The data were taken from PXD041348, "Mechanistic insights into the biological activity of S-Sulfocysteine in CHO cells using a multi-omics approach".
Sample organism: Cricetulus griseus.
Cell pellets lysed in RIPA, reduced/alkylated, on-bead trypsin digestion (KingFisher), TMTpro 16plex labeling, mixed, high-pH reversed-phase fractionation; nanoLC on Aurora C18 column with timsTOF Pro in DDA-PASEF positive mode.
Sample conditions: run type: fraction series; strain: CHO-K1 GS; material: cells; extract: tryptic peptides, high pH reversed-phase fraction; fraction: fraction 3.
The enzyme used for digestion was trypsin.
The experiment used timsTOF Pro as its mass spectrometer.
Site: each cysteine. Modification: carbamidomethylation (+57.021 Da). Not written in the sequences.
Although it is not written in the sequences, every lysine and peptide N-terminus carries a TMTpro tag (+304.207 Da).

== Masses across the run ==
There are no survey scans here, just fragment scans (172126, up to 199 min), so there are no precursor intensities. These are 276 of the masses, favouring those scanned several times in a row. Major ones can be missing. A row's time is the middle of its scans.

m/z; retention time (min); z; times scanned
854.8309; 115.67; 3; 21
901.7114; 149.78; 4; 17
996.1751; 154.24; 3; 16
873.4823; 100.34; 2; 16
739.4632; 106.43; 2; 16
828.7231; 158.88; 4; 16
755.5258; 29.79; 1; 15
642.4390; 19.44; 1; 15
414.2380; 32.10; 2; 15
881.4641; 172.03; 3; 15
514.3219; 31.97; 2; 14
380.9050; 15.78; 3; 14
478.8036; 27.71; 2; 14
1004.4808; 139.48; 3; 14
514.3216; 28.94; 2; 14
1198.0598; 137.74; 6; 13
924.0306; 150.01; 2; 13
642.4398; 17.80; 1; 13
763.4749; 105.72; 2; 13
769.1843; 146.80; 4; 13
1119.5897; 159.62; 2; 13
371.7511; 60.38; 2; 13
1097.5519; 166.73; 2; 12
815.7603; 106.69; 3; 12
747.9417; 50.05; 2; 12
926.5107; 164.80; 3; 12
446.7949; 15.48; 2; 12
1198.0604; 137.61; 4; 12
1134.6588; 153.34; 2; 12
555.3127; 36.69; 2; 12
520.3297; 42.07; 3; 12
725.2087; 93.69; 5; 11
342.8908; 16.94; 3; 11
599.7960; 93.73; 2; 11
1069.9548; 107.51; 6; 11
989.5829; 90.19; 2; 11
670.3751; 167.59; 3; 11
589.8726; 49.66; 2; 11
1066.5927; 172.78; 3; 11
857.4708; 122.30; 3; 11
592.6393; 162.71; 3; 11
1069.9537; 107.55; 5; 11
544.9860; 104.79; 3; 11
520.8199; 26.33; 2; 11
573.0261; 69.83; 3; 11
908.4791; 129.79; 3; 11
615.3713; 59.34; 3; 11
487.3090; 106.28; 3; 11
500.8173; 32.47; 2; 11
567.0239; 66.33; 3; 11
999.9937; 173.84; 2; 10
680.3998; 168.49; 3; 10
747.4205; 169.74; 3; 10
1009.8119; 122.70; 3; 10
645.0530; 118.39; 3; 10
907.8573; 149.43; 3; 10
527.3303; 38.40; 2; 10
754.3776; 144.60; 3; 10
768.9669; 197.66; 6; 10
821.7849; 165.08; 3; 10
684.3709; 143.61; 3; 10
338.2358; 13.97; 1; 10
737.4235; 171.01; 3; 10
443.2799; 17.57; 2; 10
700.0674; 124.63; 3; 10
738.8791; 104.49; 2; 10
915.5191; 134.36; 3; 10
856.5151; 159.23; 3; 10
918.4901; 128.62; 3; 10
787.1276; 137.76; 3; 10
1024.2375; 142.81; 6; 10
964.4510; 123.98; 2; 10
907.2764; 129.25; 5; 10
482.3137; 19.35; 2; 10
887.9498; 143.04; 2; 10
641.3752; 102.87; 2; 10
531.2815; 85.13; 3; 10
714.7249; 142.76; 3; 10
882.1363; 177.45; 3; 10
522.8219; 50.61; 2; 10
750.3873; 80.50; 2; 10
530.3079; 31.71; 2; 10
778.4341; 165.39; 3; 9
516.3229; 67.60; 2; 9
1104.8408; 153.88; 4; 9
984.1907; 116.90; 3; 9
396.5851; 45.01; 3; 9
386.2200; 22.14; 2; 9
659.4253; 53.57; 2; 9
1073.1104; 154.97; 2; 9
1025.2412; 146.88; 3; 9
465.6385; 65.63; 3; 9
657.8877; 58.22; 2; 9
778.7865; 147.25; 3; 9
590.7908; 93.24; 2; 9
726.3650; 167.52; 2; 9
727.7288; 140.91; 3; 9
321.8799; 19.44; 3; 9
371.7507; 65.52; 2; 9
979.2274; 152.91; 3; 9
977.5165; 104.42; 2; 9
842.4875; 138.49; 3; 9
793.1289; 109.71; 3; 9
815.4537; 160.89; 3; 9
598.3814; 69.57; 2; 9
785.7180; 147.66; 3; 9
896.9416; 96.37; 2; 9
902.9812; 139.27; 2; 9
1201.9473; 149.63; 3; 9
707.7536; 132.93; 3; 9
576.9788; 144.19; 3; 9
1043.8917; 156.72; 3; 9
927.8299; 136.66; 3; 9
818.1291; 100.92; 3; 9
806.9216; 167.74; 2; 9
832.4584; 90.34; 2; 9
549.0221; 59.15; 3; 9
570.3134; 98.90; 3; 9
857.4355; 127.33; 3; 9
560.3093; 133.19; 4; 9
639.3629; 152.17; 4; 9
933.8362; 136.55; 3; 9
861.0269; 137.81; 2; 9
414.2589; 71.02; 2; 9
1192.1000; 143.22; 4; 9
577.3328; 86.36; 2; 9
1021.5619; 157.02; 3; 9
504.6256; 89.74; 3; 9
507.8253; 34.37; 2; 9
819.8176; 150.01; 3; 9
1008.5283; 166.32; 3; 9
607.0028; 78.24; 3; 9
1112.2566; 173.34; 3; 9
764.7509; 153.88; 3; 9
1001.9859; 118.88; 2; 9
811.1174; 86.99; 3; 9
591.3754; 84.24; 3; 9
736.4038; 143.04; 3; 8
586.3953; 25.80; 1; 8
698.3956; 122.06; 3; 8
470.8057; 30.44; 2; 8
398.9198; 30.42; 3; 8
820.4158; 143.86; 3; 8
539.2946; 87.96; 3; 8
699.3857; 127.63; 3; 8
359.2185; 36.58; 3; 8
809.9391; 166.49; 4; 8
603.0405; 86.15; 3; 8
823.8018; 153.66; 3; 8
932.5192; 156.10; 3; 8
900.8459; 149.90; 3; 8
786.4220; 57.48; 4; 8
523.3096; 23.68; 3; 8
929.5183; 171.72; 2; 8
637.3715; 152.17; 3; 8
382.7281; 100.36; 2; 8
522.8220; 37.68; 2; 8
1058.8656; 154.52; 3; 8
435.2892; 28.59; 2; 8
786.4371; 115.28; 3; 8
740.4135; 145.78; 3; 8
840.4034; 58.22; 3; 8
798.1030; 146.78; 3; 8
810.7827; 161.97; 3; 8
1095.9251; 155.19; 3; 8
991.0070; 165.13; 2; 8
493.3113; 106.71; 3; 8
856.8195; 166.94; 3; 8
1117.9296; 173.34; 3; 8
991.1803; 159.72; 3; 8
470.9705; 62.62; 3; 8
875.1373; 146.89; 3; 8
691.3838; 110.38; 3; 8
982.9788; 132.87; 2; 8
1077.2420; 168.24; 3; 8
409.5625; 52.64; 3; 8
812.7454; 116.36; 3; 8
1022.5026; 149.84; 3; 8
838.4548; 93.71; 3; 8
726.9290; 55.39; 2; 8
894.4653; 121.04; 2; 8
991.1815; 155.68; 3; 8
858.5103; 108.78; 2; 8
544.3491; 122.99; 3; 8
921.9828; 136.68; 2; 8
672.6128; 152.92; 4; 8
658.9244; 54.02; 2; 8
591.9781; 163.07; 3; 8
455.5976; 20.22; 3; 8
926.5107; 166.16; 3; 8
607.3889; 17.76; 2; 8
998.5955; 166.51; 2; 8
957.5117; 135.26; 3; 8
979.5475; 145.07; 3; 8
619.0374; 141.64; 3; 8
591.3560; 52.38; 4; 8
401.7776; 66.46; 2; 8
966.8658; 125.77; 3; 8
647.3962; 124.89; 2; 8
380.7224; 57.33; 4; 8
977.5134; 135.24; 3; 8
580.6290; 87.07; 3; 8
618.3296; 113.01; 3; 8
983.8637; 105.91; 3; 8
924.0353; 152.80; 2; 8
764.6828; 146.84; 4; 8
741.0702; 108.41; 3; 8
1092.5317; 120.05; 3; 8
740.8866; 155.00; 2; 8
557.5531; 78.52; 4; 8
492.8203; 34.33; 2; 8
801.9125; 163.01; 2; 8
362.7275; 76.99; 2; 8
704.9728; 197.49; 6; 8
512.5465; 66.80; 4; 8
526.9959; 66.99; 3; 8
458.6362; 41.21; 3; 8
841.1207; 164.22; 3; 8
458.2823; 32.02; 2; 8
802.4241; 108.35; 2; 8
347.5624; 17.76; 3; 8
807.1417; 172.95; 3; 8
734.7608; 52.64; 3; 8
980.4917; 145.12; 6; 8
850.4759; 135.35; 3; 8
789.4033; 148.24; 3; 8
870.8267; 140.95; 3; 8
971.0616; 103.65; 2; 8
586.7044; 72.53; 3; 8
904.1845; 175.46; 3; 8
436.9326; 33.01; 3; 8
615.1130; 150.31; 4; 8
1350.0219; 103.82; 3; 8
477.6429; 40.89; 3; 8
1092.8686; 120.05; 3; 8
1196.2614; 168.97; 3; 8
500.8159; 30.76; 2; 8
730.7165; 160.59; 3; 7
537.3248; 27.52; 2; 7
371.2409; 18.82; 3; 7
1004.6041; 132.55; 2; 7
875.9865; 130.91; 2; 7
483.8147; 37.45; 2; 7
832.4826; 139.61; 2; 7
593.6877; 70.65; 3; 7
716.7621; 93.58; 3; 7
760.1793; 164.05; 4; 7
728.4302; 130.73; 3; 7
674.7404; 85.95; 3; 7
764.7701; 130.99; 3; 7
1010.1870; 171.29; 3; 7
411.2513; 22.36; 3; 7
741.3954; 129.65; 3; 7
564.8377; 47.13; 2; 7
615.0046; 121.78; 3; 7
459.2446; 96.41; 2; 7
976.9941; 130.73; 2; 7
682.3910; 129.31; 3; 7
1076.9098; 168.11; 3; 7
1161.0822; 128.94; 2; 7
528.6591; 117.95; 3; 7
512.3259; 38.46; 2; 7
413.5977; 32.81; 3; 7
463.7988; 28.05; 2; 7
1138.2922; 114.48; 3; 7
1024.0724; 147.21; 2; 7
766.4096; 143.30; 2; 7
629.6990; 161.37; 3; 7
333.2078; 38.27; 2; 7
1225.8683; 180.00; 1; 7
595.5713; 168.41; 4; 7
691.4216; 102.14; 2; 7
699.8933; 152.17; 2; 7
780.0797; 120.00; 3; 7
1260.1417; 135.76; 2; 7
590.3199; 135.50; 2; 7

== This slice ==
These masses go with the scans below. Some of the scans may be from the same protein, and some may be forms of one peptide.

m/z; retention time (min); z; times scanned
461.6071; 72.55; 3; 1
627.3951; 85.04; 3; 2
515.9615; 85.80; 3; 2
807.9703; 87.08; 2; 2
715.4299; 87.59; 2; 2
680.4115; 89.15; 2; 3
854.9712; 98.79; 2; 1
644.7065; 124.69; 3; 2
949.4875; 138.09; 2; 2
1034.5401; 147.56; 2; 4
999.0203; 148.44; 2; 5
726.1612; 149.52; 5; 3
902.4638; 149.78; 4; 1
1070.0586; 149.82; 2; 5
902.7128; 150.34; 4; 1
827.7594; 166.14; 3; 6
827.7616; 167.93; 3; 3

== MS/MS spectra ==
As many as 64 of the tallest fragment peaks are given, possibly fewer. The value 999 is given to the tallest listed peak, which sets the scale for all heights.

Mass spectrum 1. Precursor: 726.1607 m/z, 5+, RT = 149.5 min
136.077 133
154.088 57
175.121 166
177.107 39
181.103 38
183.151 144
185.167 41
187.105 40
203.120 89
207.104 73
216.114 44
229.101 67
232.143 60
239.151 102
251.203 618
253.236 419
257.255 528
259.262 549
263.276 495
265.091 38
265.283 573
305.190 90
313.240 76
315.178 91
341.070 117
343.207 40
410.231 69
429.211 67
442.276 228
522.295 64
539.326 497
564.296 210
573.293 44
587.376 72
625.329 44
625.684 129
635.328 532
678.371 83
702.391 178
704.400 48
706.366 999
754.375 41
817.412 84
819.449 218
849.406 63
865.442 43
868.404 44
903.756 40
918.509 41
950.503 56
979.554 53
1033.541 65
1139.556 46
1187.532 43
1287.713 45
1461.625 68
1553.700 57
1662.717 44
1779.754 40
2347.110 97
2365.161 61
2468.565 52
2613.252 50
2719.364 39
Possible peptides:
- SGDAAIVDMLSGKPM[Oxidation]CVESFSDYPPLGR with an M+3 precursor [70%]
- SGDAAIVDM[Oxidation]LSGKPMCVESFSDYPPLGR with an M+3 precursor [15%]
- other [15%]
The fragments leave the site open.
Peak identities (first sequence):
imm(Y) 136.077
y1 175.121
y2 232.143
y4 442.276
y5-NH3 522.295
y5 539.326
b3 564.296
b4 635.328
a5 678.371
y6 702.391
b5 706.366
y7 817.412
b6 819.449
b7 918.509
b8 1033.541
y18 2347.110

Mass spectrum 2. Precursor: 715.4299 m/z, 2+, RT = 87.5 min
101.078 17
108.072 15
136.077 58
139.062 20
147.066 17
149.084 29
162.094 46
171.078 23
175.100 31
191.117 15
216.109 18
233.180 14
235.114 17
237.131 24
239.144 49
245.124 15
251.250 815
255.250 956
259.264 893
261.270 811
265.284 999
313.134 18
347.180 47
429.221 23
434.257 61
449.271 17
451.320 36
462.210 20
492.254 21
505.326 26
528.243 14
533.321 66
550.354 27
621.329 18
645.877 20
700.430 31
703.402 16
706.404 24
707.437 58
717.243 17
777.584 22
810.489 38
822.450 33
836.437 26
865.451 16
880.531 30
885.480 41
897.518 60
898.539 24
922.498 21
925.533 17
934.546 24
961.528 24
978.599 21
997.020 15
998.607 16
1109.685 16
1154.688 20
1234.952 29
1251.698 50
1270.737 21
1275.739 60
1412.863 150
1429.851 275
Possible peptides:
- EVST[Dehydrated]YIK [30%]
- EVS[Dehydrated]TYIK [5%]
- other [65%]
The fragments leave the site open.
Peak identities (first sequence):
imm(Y) 136.077
b1 434.257
y5++ 449.271
y1 451.320
a2 505.326
b2 533.321
b4 703.402
y4 810.489
b6-H2O 961.528
y6-H2O 978.599
parent 1429.851

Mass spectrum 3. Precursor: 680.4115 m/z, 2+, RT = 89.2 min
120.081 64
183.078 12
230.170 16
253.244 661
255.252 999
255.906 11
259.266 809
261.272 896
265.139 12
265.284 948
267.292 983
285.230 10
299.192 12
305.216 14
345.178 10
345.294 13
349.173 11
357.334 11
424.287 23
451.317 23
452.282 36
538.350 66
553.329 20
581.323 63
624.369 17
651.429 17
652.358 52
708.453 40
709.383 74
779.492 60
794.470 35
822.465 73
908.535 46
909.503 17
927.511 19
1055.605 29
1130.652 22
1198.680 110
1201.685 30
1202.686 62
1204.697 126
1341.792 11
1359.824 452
Possible peptides:
- FEAGISK [90%]
Peak identities:
imm(F) 120.081
whole tag 305.216
a1 424.287
y1 451.317
b1 452.282
y2 538.350
a2 553.329
b2 581.323
a3 624.369
y3 651.429
b3 652.358
y4 708.453
b4 709.383
y5 779.492
a5 794.470
b5 822.465
y6 908.535
b6 909.503

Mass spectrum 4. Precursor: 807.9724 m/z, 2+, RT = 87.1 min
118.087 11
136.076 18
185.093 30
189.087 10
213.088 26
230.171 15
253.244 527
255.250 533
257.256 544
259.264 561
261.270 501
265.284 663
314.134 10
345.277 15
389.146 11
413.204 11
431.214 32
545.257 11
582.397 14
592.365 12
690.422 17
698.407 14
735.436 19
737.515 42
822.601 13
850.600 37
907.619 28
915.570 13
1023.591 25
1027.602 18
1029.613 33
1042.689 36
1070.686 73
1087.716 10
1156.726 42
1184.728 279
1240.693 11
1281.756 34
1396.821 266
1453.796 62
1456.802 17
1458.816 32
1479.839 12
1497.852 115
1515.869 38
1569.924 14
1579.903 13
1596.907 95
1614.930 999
Possible peptides:
- KIGYNPDTV [99%]
Peak identities:
y1 118.087
imm(Y) 136.076
y4-H2O 413.204
y4 431.214
y5 545.257
b1 737.515
a2 822.601
b2 850.600
b3 907.619
a4 1042.689
b4 1070.686
a5 1156.726
b5 1184.728
b7 1396.821
b8-H2O 1479.839
b8 1497.852
parent 1614.930

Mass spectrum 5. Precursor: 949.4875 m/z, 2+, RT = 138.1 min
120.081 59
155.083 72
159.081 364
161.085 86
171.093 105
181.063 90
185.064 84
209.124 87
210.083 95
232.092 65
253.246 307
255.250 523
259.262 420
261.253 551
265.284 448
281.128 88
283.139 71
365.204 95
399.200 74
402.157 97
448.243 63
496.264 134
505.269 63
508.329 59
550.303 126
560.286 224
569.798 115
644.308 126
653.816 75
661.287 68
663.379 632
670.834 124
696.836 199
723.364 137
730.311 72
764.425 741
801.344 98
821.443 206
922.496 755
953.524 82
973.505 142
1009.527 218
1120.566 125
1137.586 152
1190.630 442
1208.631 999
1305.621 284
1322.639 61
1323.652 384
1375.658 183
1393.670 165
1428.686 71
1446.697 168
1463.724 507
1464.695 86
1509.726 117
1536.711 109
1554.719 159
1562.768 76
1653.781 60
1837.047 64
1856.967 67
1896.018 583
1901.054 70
Possible peptides:
- NMITGTSQADCAVLI [99%]
Peak identities:
b2 550.303
b3 663.379
b4 764.425
b5 821.443
b6 922.496
b7 1009.527
b8-NH3 1120.566
b8 1137.586
b9 1208.631
b10 1323.652
b12-H2O 1536.711
b12 1554.719
b13 1653.781

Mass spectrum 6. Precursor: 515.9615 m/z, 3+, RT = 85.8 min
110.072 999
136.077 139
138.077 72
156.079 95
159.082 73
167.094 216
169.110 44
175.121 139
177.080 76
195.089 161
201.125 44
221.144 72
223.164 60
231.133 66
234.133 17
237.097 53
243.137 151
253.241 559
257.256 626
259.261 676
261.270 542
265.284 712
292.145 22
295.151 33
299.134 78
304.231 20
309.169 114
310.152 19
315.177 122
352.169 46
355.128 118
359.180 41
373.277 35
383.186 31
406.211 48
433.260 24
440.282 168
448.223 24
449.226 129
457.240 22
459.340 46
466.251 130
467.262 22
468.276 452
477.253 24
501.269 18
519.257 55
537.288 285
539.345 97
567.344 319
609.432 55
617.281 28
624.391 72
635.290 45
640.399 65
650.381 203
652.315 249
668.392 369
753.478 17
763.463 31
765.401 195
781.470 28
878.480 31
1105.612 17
Possible peptides:
- YVTIIDAPGHR [99%]
Peak identities:
imm(H) 110.072
imm(Y) 136.077
GH-CO internal 167.094
y1 175.121
GH internal 195.089
VT internal 201.125
y2-NH3 295.151
y3-NH3 352.169
a1 440.282
y4-NH3 449.226
y4 466.251
b1 468.276
y5 537.288
a2 539.345
b2 567.344
y6-NH3 635.290
a3 640.399
b3-H2O 650.381
y6 652.315
b3 668.392
a4 753.478
b4-H2O 763.463
y7 765.401
b4 781.470
y8 878.480

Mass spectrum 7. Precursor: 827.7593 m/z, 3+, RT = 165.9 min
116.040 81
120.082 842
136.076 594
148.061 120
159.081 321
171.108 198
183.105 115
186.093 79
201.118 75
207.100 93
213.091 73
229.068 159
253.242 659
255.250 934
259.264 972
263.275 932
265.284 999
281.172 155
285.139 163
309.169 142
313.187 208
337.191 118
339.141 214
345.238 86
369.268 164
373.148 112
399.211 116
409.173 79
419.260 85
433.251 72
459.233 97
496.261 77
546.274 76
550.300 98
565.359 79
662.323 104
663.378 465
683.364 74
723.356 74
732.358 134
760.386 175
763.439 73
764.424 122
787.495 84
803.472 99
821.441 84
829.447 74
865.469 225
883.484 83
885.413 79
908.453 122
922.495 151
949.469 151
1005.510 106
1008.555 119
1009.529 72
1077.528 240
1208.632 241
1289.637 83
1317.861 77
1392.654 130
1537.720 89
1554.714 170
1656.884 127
Relative to scan 5, the neutral mass is about 583.30 Da heavier. Recurring here: that scan's b2, b3, b4, b5, b6, b7, b9 and b12.
Possible peptides:
- NMITGTSQADCAVLIVAAGVGE [90%]
Peak identities:
y1 148.061
b1 419.260
b2 550.300
b3 663.378
b4 764.424
b5 821.441
b6 922.495
b7 1009.529
b9 1208.632
b12-NH3 1537.720
b12 1554.714

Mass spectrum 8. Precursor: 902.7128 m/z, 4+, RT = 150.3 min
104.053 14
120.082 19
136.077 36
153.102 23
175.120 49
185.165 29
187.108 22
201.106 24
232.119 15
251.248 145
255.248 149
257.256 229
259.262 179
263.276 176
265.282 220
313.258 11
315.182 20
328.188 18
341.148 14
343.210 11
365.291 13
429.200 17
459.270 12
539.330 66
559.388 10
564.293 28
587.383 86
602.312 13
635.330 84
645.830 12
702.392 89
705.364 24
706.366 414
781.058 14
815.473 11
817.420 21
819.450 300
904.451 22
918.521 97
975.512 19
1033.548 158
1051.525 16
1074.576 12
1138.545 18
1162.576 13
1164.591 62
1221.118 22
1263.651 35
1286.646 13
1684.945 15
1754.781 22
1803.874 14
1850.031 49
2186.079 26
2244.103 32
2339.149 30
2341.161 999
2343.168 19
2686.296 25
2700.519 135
Possible peptides:
- SGDAAIVDMLSGKPMCVESFSDYPPLGR [60%]
- SGDAAIVDMVPGKPMYVESFSDYPPLGR with an M+1 precursor [40%]
More than one sequence is compatible with the scan.
Peak identities (first sequence):
imm(M) 104.053
imm(F) 120.082
imm(Y) 136.077
y1 175.120
IVD internal 328.188
y5 539.330
b3 564.293
GKP internal 587.383
b4 635.330
y6 702.392
b5 706.366
y7 817.420
b6 819.450
y8 904.451
b7 918.521
b8 1033.548
y9 1051.525
y10 1138.545
b9 1164.591
y15 1754.781
y17 2244.103

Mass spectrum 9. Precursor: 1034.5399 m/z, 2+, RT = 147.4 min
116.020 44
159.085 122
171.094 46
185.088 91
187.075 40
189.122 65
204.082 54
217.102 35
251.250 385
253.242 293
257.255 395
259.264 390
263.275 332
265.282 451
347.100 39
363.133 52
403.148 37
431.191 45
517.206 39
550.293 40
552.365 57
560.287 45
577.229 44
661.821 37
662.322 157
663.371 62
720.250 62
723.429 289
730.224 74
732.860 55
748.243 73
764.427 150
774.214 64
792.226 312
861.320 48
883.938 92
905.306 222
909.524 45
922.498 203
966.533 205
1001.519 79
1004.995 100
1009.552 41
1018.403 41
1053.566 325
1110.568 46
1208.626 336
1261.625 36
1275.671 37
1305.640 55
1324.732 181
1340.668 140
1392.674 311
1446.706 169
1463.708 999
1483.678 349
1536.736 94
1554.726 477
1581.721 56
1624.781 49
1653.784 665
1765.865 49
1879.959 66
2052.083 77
Against scan 5, the neutral mass is about 170.10 Da heavier. Recurring here: scan 5's b2, b3, b4, b6, b9, b12 and b13.
Possible peptides:
- NMITGTSQADCAVLIVA [99%]
Peak identities:
y2 189.122
ADC internal 347.100
b2 550.293
b3 663.371
b4 764.427
b6 922.498
b9 1208.626
b10-H2O 1305.640
b11 1483.678
b12-H2O 1536.736
b12 1554.726
b13 1653.784
b15 1879.959

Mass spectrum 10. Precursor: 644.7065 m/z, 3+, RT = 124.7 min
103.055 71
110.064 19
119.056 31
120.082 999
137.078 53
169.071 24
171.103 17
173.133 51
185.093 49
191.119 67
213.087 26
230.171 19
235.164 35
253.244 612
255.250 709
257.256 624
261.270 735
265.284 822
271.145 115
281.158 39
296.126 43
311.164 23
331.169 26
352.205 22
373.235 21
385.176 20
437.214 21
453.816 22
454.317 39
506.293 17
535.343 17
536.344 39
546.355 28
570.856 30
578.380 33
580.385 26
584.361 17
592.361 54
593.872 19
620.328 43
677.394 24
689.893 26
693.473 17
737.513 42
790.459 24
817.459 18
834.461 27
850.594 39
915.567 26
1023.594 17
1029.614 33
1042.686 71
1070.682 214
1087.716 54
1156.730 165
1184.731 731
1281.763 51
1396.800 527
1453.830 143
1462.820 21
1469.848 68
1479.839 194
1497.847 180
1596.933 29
Compared with scan 4, this peptide measures about 317.17 Da heavier. The peaks in common include scan 4's b1, b2, b4, b5, b7 and b8.
Possible peptides:
- KIGYNPDTVAFV [99%]
Peak identities:
imm(F) 120.082
b3++ 454.317
b5-NH3++ 584.361
b7-H2O++ 689.893
b1 737.513
b9-NH3++ 790.459
b2 850.594
a4 1042.686
b4 1070.682
a5 1156.730
b5 1184.731
b6 1281.763
b7 1396.800
a8 1469.848
b8-H2O 1479.839
b8 1497.847
b9 1596.933

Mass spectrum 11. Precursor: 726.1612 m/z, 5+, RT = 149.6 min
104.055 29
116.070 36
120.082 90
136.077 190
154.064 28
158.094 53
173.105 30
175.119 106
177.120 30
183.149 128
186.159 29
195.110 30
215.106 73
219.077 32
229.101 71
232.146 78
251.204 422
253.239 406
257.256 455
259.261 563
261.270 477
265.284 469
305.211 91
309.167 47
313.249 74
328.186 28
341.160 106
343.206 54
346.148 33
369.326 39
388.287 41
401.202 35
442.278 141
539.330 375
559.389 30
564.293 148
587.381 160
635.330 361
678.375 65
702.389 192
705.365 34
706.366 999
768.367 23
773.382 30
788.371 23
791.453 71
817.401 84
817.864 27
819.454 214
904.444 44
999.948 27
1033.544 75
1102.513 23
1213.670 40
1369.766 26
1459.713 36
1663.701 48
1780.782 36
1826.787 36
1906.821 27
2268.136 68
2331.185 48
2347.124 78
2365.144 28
Possible peptides:
- SGDAAIVDMLSGKPM[Oxidation]CVESFSDYPPLGR with an M+3 precursor [70%]
- SGDAAIVDM[Oxidation]LSGKPMCVESFSDYPPLGR with an M+3 precursor [15%]
- other [15%]
The fragments leave the site open.
Peak identities (first sequence):
imm(M) 104.055
imm(F) 120.082
imm(Y) 136.077
y1-NH3 158.094
y1 175.119
whole tag 305.211
IVD internal 328.186
y4 442.278
y5 539.330
b3 564.293
GKP internal 587.381
b4 635.330
a5 678.375
y6 702.389
b5 706.366
a6 791.453
b6 819.454
y8 904.444
b8 1033.544
y23++ 1459.713
y18 2347.124

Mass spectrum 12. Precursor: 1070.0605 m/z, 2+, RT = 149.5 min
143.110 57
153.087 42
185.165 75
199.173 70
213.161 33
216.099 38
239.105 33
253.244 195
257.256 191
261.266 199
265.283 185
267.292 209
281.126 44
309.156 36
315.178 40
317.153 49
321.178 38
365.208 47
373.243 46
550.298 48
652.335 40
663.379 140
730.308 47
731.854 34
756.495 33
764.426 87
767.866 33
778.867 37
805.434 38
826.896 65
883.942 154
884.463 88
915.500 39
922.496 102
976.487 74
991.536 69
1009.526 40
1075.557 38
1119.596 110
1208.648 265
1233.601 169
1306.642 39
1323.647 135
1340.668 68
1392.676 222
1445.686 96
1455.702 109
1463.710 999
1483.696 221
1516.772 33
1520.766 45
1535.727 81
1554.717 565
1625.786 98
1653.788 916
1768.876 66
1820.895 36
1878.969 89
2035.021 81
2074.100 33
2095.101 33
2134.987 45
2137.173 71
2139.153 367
Against scan 9, this peptide measures about 71.04 Da heavier. Shared peaks include scan 9's b2, b3, b4, b6, b11, b12 and b13.
Possible peptides:
- NMITGTSQADCAVLIVAA [99%]
Peak identities:
y4 373.243
b2 550.298
b3 663.379
b4 764.426
b6 922.496
b7 1009.526
b10 1323.647
b11 1483.696
b12 1554.717
a13 1625.786
b13 1653.788

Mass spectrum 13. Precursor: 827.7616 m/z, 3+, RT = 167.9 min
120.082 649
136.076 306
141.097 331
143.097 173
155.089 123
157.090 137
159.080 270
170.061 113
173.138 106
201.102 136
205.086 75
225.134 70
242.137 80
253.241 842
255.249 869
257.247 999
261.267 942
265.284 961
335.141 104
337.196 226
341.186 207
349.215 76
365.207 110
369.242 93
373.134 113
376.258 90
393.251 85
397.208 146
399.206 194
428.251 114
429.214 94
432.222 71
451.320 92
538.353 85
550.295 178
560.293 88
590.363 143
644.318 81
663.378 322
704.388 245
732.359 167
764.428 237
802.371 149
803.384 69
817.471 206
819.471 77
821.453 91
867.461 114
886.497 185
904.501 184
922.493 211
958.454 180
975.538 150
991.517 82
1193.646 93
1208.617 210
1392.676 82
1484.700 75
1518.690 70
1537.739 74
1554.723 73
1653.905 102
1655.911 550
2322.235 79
Same precursor as scan 7, but 2 min later. Shared peaks include that scan's b2, b3, b4, b5, b6, b9 and b12.
Possible peptides:
- NMITGTSQADCAVLIVAAGVGE [90%]
Peak identities:
y2 205.086
b2 550.295
b3 663.378
b4 764.428
b5 821.453
b6-H2O 904.501
b6 922.493
b7-H2O 991.517
b9 1208.617
b12 1554.723

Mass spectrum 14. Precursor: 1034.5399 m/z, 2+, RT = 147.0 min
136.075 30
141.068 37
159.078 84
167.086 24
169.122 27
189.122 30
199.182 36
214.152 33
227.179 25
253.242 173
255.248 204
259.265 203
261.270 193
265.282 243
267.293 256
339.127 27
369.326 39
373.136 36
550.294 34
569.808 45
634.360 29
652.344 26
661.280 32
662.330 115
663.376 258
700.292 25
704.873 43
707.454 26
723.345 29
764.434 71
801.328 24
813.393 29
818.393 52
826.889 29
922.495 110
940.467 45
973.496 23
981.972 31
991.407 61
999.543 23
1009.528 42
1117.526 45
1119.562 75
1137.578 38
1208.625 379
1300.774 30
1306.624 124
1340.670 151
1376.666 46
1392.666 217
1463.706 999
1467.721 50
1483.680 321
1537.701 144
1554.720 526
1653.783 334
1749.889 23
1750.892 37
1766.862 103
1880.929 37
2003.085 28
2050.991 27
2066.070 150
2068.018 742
Same precursor as scan 9 and at about the same time. Shared peaks include that scan's b3, b4, b6, b9, b11, b12, b13 and y2.
Possible peptides:
- NMITGTSQADCAVLIVA [99%]
Peak identities:
y2 189.122
b2 550.294
b3 663.376
b4 764.434
b6 922.495
b7 1009.528
b8-H2O 1119.562
b8 1137.578
b9 1208.625
b10-NH3 1306.624
b11 1483.680
b12-NH3 1537.701
b12 1554.720
b13 1653.783
b14 1766.862

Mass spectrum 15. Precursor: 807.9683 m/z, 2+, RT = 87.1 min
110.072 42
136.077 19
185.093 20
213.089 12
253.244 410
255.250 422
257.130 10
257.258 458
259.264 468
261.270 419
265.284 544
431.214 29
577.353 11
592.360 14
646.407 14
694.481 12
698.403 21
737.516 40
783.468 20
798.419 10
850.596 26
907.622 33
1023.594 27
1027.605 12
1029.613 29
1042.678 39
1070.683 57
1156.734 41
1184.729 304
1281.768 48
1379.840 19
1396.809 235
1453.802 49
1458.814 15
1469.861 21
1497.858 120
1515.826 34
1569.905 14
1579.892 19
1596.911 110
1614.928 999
The same precursor as scan 4 and at about the same time. Shared peaks include scan 4's b1, b2, b3, b4, b5, b7, b8 and y4.
Possible peptides:
- KIGYNPDTV [99%]
Peak identities:
imm(Y) 136.077
y4 431.214
b1 737.516
b2 850.596
b3 907.622
b4 1070.683
a5 1156.734
b5 1184.729
b7 1396.809
a8 1469.861
b8 1497.858
parent 1614.928

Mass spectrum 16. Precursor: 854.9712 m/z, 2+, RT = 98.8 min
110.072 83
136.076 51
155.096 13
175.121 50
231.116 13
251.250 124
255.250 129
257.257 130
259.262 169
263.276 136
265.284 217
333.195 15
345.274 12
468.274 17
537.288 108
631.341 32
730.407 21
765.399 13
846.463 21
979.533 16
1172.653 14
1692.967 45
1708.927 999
Compared with scan 6, the neutral mass is about 163.07 Da heavier. Shared peaks include scan 6's b1, y1, y5 and y7. Moved by the same mass: that scan's b2 to 730.407 (b3 here).
Possible peptides:
- YYVTIIDAPGHR [99%]
Peak identities:
imm(H) 110.072
imm(Y) 136.076
y1 175.121
b1 468.274
y5 537.288
b2 631.341
b3 730.407
y7 765.399
parent-NH3++ 846.463
y9 979.533
b7 1172.653
parent 1708.927

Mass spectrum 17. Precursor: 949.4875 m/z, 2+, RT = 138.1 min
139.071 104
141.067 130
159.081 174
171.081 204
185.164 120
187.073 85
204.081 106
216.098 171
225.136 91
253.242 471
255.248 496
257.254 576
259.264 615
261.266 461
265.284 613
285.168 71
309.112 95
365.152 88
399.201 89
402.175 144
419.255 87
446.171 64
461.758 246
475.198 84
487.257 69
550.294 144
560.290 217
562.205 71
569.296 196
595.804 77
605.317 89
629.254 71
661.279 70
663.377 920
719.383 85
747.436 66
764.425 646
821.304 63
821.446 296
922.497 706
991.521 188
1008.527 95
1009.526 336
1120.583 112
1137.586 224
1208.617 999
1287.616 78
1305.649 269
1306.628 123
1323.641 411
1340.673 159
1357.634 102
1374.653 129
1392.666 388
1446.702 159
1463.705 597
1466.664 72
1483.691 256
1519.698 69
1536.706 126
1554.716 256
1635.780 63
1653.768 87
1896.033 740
The same precursor as scan 5 and at about the same time. Recurring here: that scan's b5, b6, b7, b8, b9, b10, b12 and b13.
Possible peptides:
- NMITGTSQADCAVLI [99%]
Peak identities:
SQ internal 216.098
b1 419.255
DCAV internal 446.171
b2 550.294
b3 663.377
b4 764.425
b5 821.446
b6 922.497
b7-H2O 991.521
b7 1009.526
b8 1137.586
b9 1208.617
b10-H2O 1305.649
b10-NH3 1306.628
b10 1323.641
b11-NH3 1466.664
b11 1483.691
b12-H2O 1536.706
b12 1554.716
b13-H2O 1635.780
b13 1653.768

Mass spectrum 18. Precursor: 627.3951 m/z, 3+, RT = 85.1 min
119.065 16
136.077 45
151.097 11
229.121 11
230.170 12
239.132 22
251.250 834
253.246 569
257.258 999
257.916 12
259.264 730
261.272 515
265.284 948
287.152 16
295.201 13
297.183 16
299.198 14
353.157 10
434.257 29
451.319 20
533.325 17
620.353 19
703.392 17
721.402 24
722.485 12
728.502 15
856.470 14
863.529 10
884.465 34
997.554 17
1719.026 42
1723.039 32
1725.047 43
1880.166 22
Possible peptides:
- EVSTYIKK [90%]
Peak identities:
imm(Y) 136.077
b1 434.257
y1 451.319
b2 533.325
b3 620.353
b4-H2O 703.392
b4 721.402
a5 856.470
b5 884.465
b6 997.554
parent 1880.166

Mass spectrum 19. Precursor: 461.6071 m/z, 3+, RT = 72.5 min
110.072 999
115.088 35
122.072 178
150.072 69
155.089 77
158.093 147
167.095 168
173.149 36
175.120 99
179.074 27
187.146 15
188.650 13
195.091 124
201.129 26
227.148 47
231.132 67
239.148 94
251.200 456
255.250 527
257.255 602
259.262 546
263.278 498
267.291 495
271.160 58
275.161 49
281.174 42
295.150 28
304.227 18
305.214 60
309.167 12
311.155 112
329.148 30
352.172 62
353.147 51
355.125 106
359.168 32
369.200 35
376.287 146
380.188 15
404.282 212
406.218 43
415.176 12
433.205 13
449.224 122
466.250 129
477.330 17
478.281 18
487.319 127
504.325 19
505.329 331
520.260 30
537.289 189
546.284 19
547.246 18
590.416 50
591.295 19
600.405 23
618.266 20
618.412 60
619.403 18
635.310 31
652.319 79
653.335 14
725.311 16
Compared with scan 6, the neutral mass is about 163.06 Da lighter. The peaks in common include scan 6's y1, y4, y5 and y6. Moved by the same mass: scan 6's b2 to 404.282 (b1 here), b3 to 505.329 (b2 here), b4 to 618.412 (b3 here).
Possible peptides:
- VTIIDAPGHR [99%]
Peak identities:
imm(H) 110.072
y1-NH3 158.093
y1 175.120
y2-NH3 295.150
whole tag 305.214
y3-NH3 352.172
y3 369.200
a1 376.287
b1 404.282
y4-NH3 449.224
y4 466.250
a2 477.330
b2-H2O 487.319
b2 505.329
y5-NH3 520.260
y5 537.289
a3 590.416
b3-H2O 600.405
b3 618.412
y6 652.319

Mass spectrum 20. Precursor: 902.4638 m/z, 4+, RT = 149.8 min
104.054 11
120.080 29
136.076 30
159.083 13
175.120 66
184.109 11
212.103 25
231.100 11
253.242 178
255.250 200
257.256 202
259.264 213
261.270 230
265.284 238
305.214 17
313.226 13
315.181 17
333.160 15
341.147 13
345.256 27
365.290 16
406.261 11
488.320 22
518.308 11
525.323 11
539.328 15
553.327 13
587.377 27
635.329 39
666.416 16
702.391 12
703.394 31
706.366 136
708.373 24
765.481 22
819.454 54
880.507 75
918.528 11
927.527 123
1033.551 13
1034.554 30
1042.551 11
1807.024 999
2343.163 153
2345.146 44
Possible peptides:
- SGDAAIVDMVPGKPMYVESFSDYPPLGR [90%]
Peak identities:
imm(M) 104.054
imm(F) 120.080
imm(Y) 136.076
y1 175.120
whole tag 305.214
y5 539.328
b4 635.329
y6 702.391
b5 706.366
b6 819.454
b7 918.528
b8 1033.551

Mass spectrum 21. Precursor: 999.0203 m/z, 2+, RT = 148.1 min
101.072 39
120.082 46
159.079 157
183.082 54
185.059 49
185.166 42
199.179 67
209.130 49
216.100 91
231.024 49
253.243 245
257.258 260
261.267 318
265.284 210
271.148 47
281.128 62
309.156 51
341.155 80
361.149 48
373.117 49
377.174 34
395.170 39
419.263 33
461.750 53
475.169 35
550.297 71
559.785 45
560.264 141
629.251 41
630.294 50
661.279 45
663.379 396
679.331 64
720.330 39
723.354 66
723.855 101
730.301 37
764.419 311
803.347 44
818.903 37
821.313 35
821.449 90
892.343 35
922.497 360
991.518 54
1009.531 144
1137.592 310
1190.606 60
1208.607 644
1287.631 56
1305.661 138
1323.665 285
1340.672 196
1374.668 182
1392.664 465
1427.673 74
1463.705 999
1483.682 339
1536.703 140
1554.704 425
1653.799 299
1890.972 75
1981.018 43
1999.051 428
Against scan 9, this peptide measures about 71.04 Da lighter. The peaks in common include scan 9's b2, b3, b4, b6, b9, b11, b12 and b13.
Possible peptides:
- NMITGTSQADCAVLIV [99%]
Peak identities:
imm(Q) 101.072
b1 419.263
b2 550.297
b3 663.379
b4 764.419
b5 821.449
b6 922.497
b7-H2O 991.518
b7 1009.531
b8 1137.592
b9-H2O 1190.606
b9 1208.607
b10-H2O 1305.661
b10 1323.665
b11 1483.682
b12-H2O 1536.703
b12 1554.704
b13 1653.799

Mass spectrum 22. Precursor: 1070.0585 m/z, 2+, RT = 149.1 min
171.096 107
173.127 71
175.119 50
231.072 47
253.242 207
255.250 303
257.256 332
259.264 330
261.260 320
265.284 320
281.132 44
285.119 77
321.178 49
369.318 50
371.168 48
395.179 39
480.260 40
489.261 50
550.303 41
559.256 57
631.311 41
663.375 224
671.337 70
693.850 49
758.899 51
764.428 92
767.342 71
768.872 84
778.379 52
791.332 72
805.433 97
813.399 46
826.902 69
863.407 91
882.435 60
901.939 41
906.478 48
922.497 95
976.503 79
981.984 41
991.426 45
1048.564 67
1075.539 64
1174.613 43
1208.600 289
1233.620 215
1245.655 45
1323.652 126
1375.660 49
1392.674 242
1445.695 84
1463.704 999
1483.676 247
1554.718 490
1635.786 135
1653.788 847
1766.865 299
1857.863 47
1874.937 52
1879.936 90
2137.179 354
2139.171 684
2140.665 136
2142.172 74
The same precursor as scan 12 and at about the same time. Recurring here: that scan's b2, b3, b4, b6, b10, b11, b12 and b13.
Possible peptides:
- NMITGTSQADCAVLIVAA [99%]
Peak identities:
b2 550.303
b3 663.375
b4 764.428
b6 922.497
b10 1323.652
b11 1483.676
b12 1554.718
b13-H2O 1635.786
b13 1653.788
b14 1766.865
b15 1879.936

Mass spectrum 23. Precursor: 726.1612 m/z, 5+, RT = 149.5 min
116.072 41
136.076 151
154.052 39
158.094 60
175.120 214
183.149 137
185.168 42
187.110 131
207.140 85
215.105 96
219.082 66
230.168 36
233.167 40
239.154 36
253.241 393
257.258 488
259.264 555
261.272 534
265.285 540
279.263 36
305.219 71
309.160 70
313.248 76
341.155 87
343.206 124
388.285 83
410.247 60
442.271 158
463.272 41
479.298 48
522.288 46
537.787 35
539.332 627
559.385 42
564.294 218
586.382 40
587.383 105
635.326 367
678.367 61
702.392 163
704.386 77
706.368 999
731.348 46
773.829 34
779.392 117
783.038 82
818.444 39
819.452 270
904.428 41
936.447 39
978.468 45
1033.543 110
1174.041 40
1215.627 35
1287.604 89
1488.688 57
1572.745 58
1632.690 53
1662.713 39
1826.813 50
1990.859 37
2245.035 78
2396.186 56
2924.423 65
Possible peptides:
- SGDAAIVDMLSGKPM[Oxidation]CVESFSDYPPLGR with an M+3 precursor [50%]
- SGDAAIVDM[Oxidation]LSGKPMCVESFSDYPPLGR with an M+3 precursor [35%]
- other [15%]
The fragments leave the site open.
Peak identities (first sequence):
imm(Y) 136.076
y1-NH3 158.094
y1 175.120
y4 442.271
y5 539.332
b3 564.294
GKP internal 587.383
b4 635.326
y6 702.392
b5 706.368
y18+++ 783.038
b6 819.452
b8 1033.543
y20-NH3++ 1287.604

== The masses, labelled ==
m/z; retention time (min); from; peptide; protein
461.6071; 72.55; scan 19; VTIIDAPGHR; EEF1A1
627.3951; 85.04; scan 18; EVSTYIKK; EEF1A1
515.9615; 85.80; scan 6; YVTIIDAPGHR; EEF1A1
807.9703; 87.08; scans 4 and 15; KIGYNPDTV; EEF1A1
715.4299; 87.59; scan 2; EVST[Dehydrated]YIK (only a guess); EEF1A1, if the peptide is right
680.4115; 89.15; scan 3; FEAGISK; EEF1A1
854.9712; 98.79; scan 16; YYVTIIDAPGHR; EEF1A1
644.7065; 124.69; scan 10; KIGYNPDTVAFV; EEF1A1
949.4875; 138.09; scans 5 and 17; NMITGTSQADCAVLI; EEF1A1
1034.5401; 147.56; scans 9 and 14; NMITGTSQADCAVLIVA; EEF1A1
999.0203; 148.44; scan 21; NMITGTSQADCAVLIV; EEF1A1
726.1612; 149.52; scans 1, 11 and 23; SGDAAIVDMLSGKPM[Oxidation]CVESFSDYPPLGR with an M+3 precursor (site uncertain); a variant or close relative of EEF1A1
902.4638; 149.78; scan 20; SGDAAIVDMVPGKPMYVESFSDYPPLGR; a variant or close relative of EEF1A1
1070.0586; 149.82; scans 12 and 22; NMITGTSQADCAVLIVAA; EEF1A1
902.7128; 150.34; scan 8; SGDAAIVDMLSGKPMCVESFSDYPPLGR (uncertain); a variant or close relative of EEF1A1, if the peptide is right
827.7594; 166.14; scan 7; NMITGTSQADCAVLIVAAGVGE; EEF1A1
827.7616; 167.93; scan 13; NMITGTSQADCAVLIVAAGVGE; EEF1A1

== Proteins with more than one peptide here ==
- Scans 1, 3, 4, 5, 6, 7, 9, 10, 11, 12, 13, 14, 15, 16, 17, 18, 19, 20, 21, 22 and 23: 14 peptides of Elongation factor 1-alpha 1 (EEF1A1, P62629) or of its close relatives. Scans 2 and 8 may belong here too.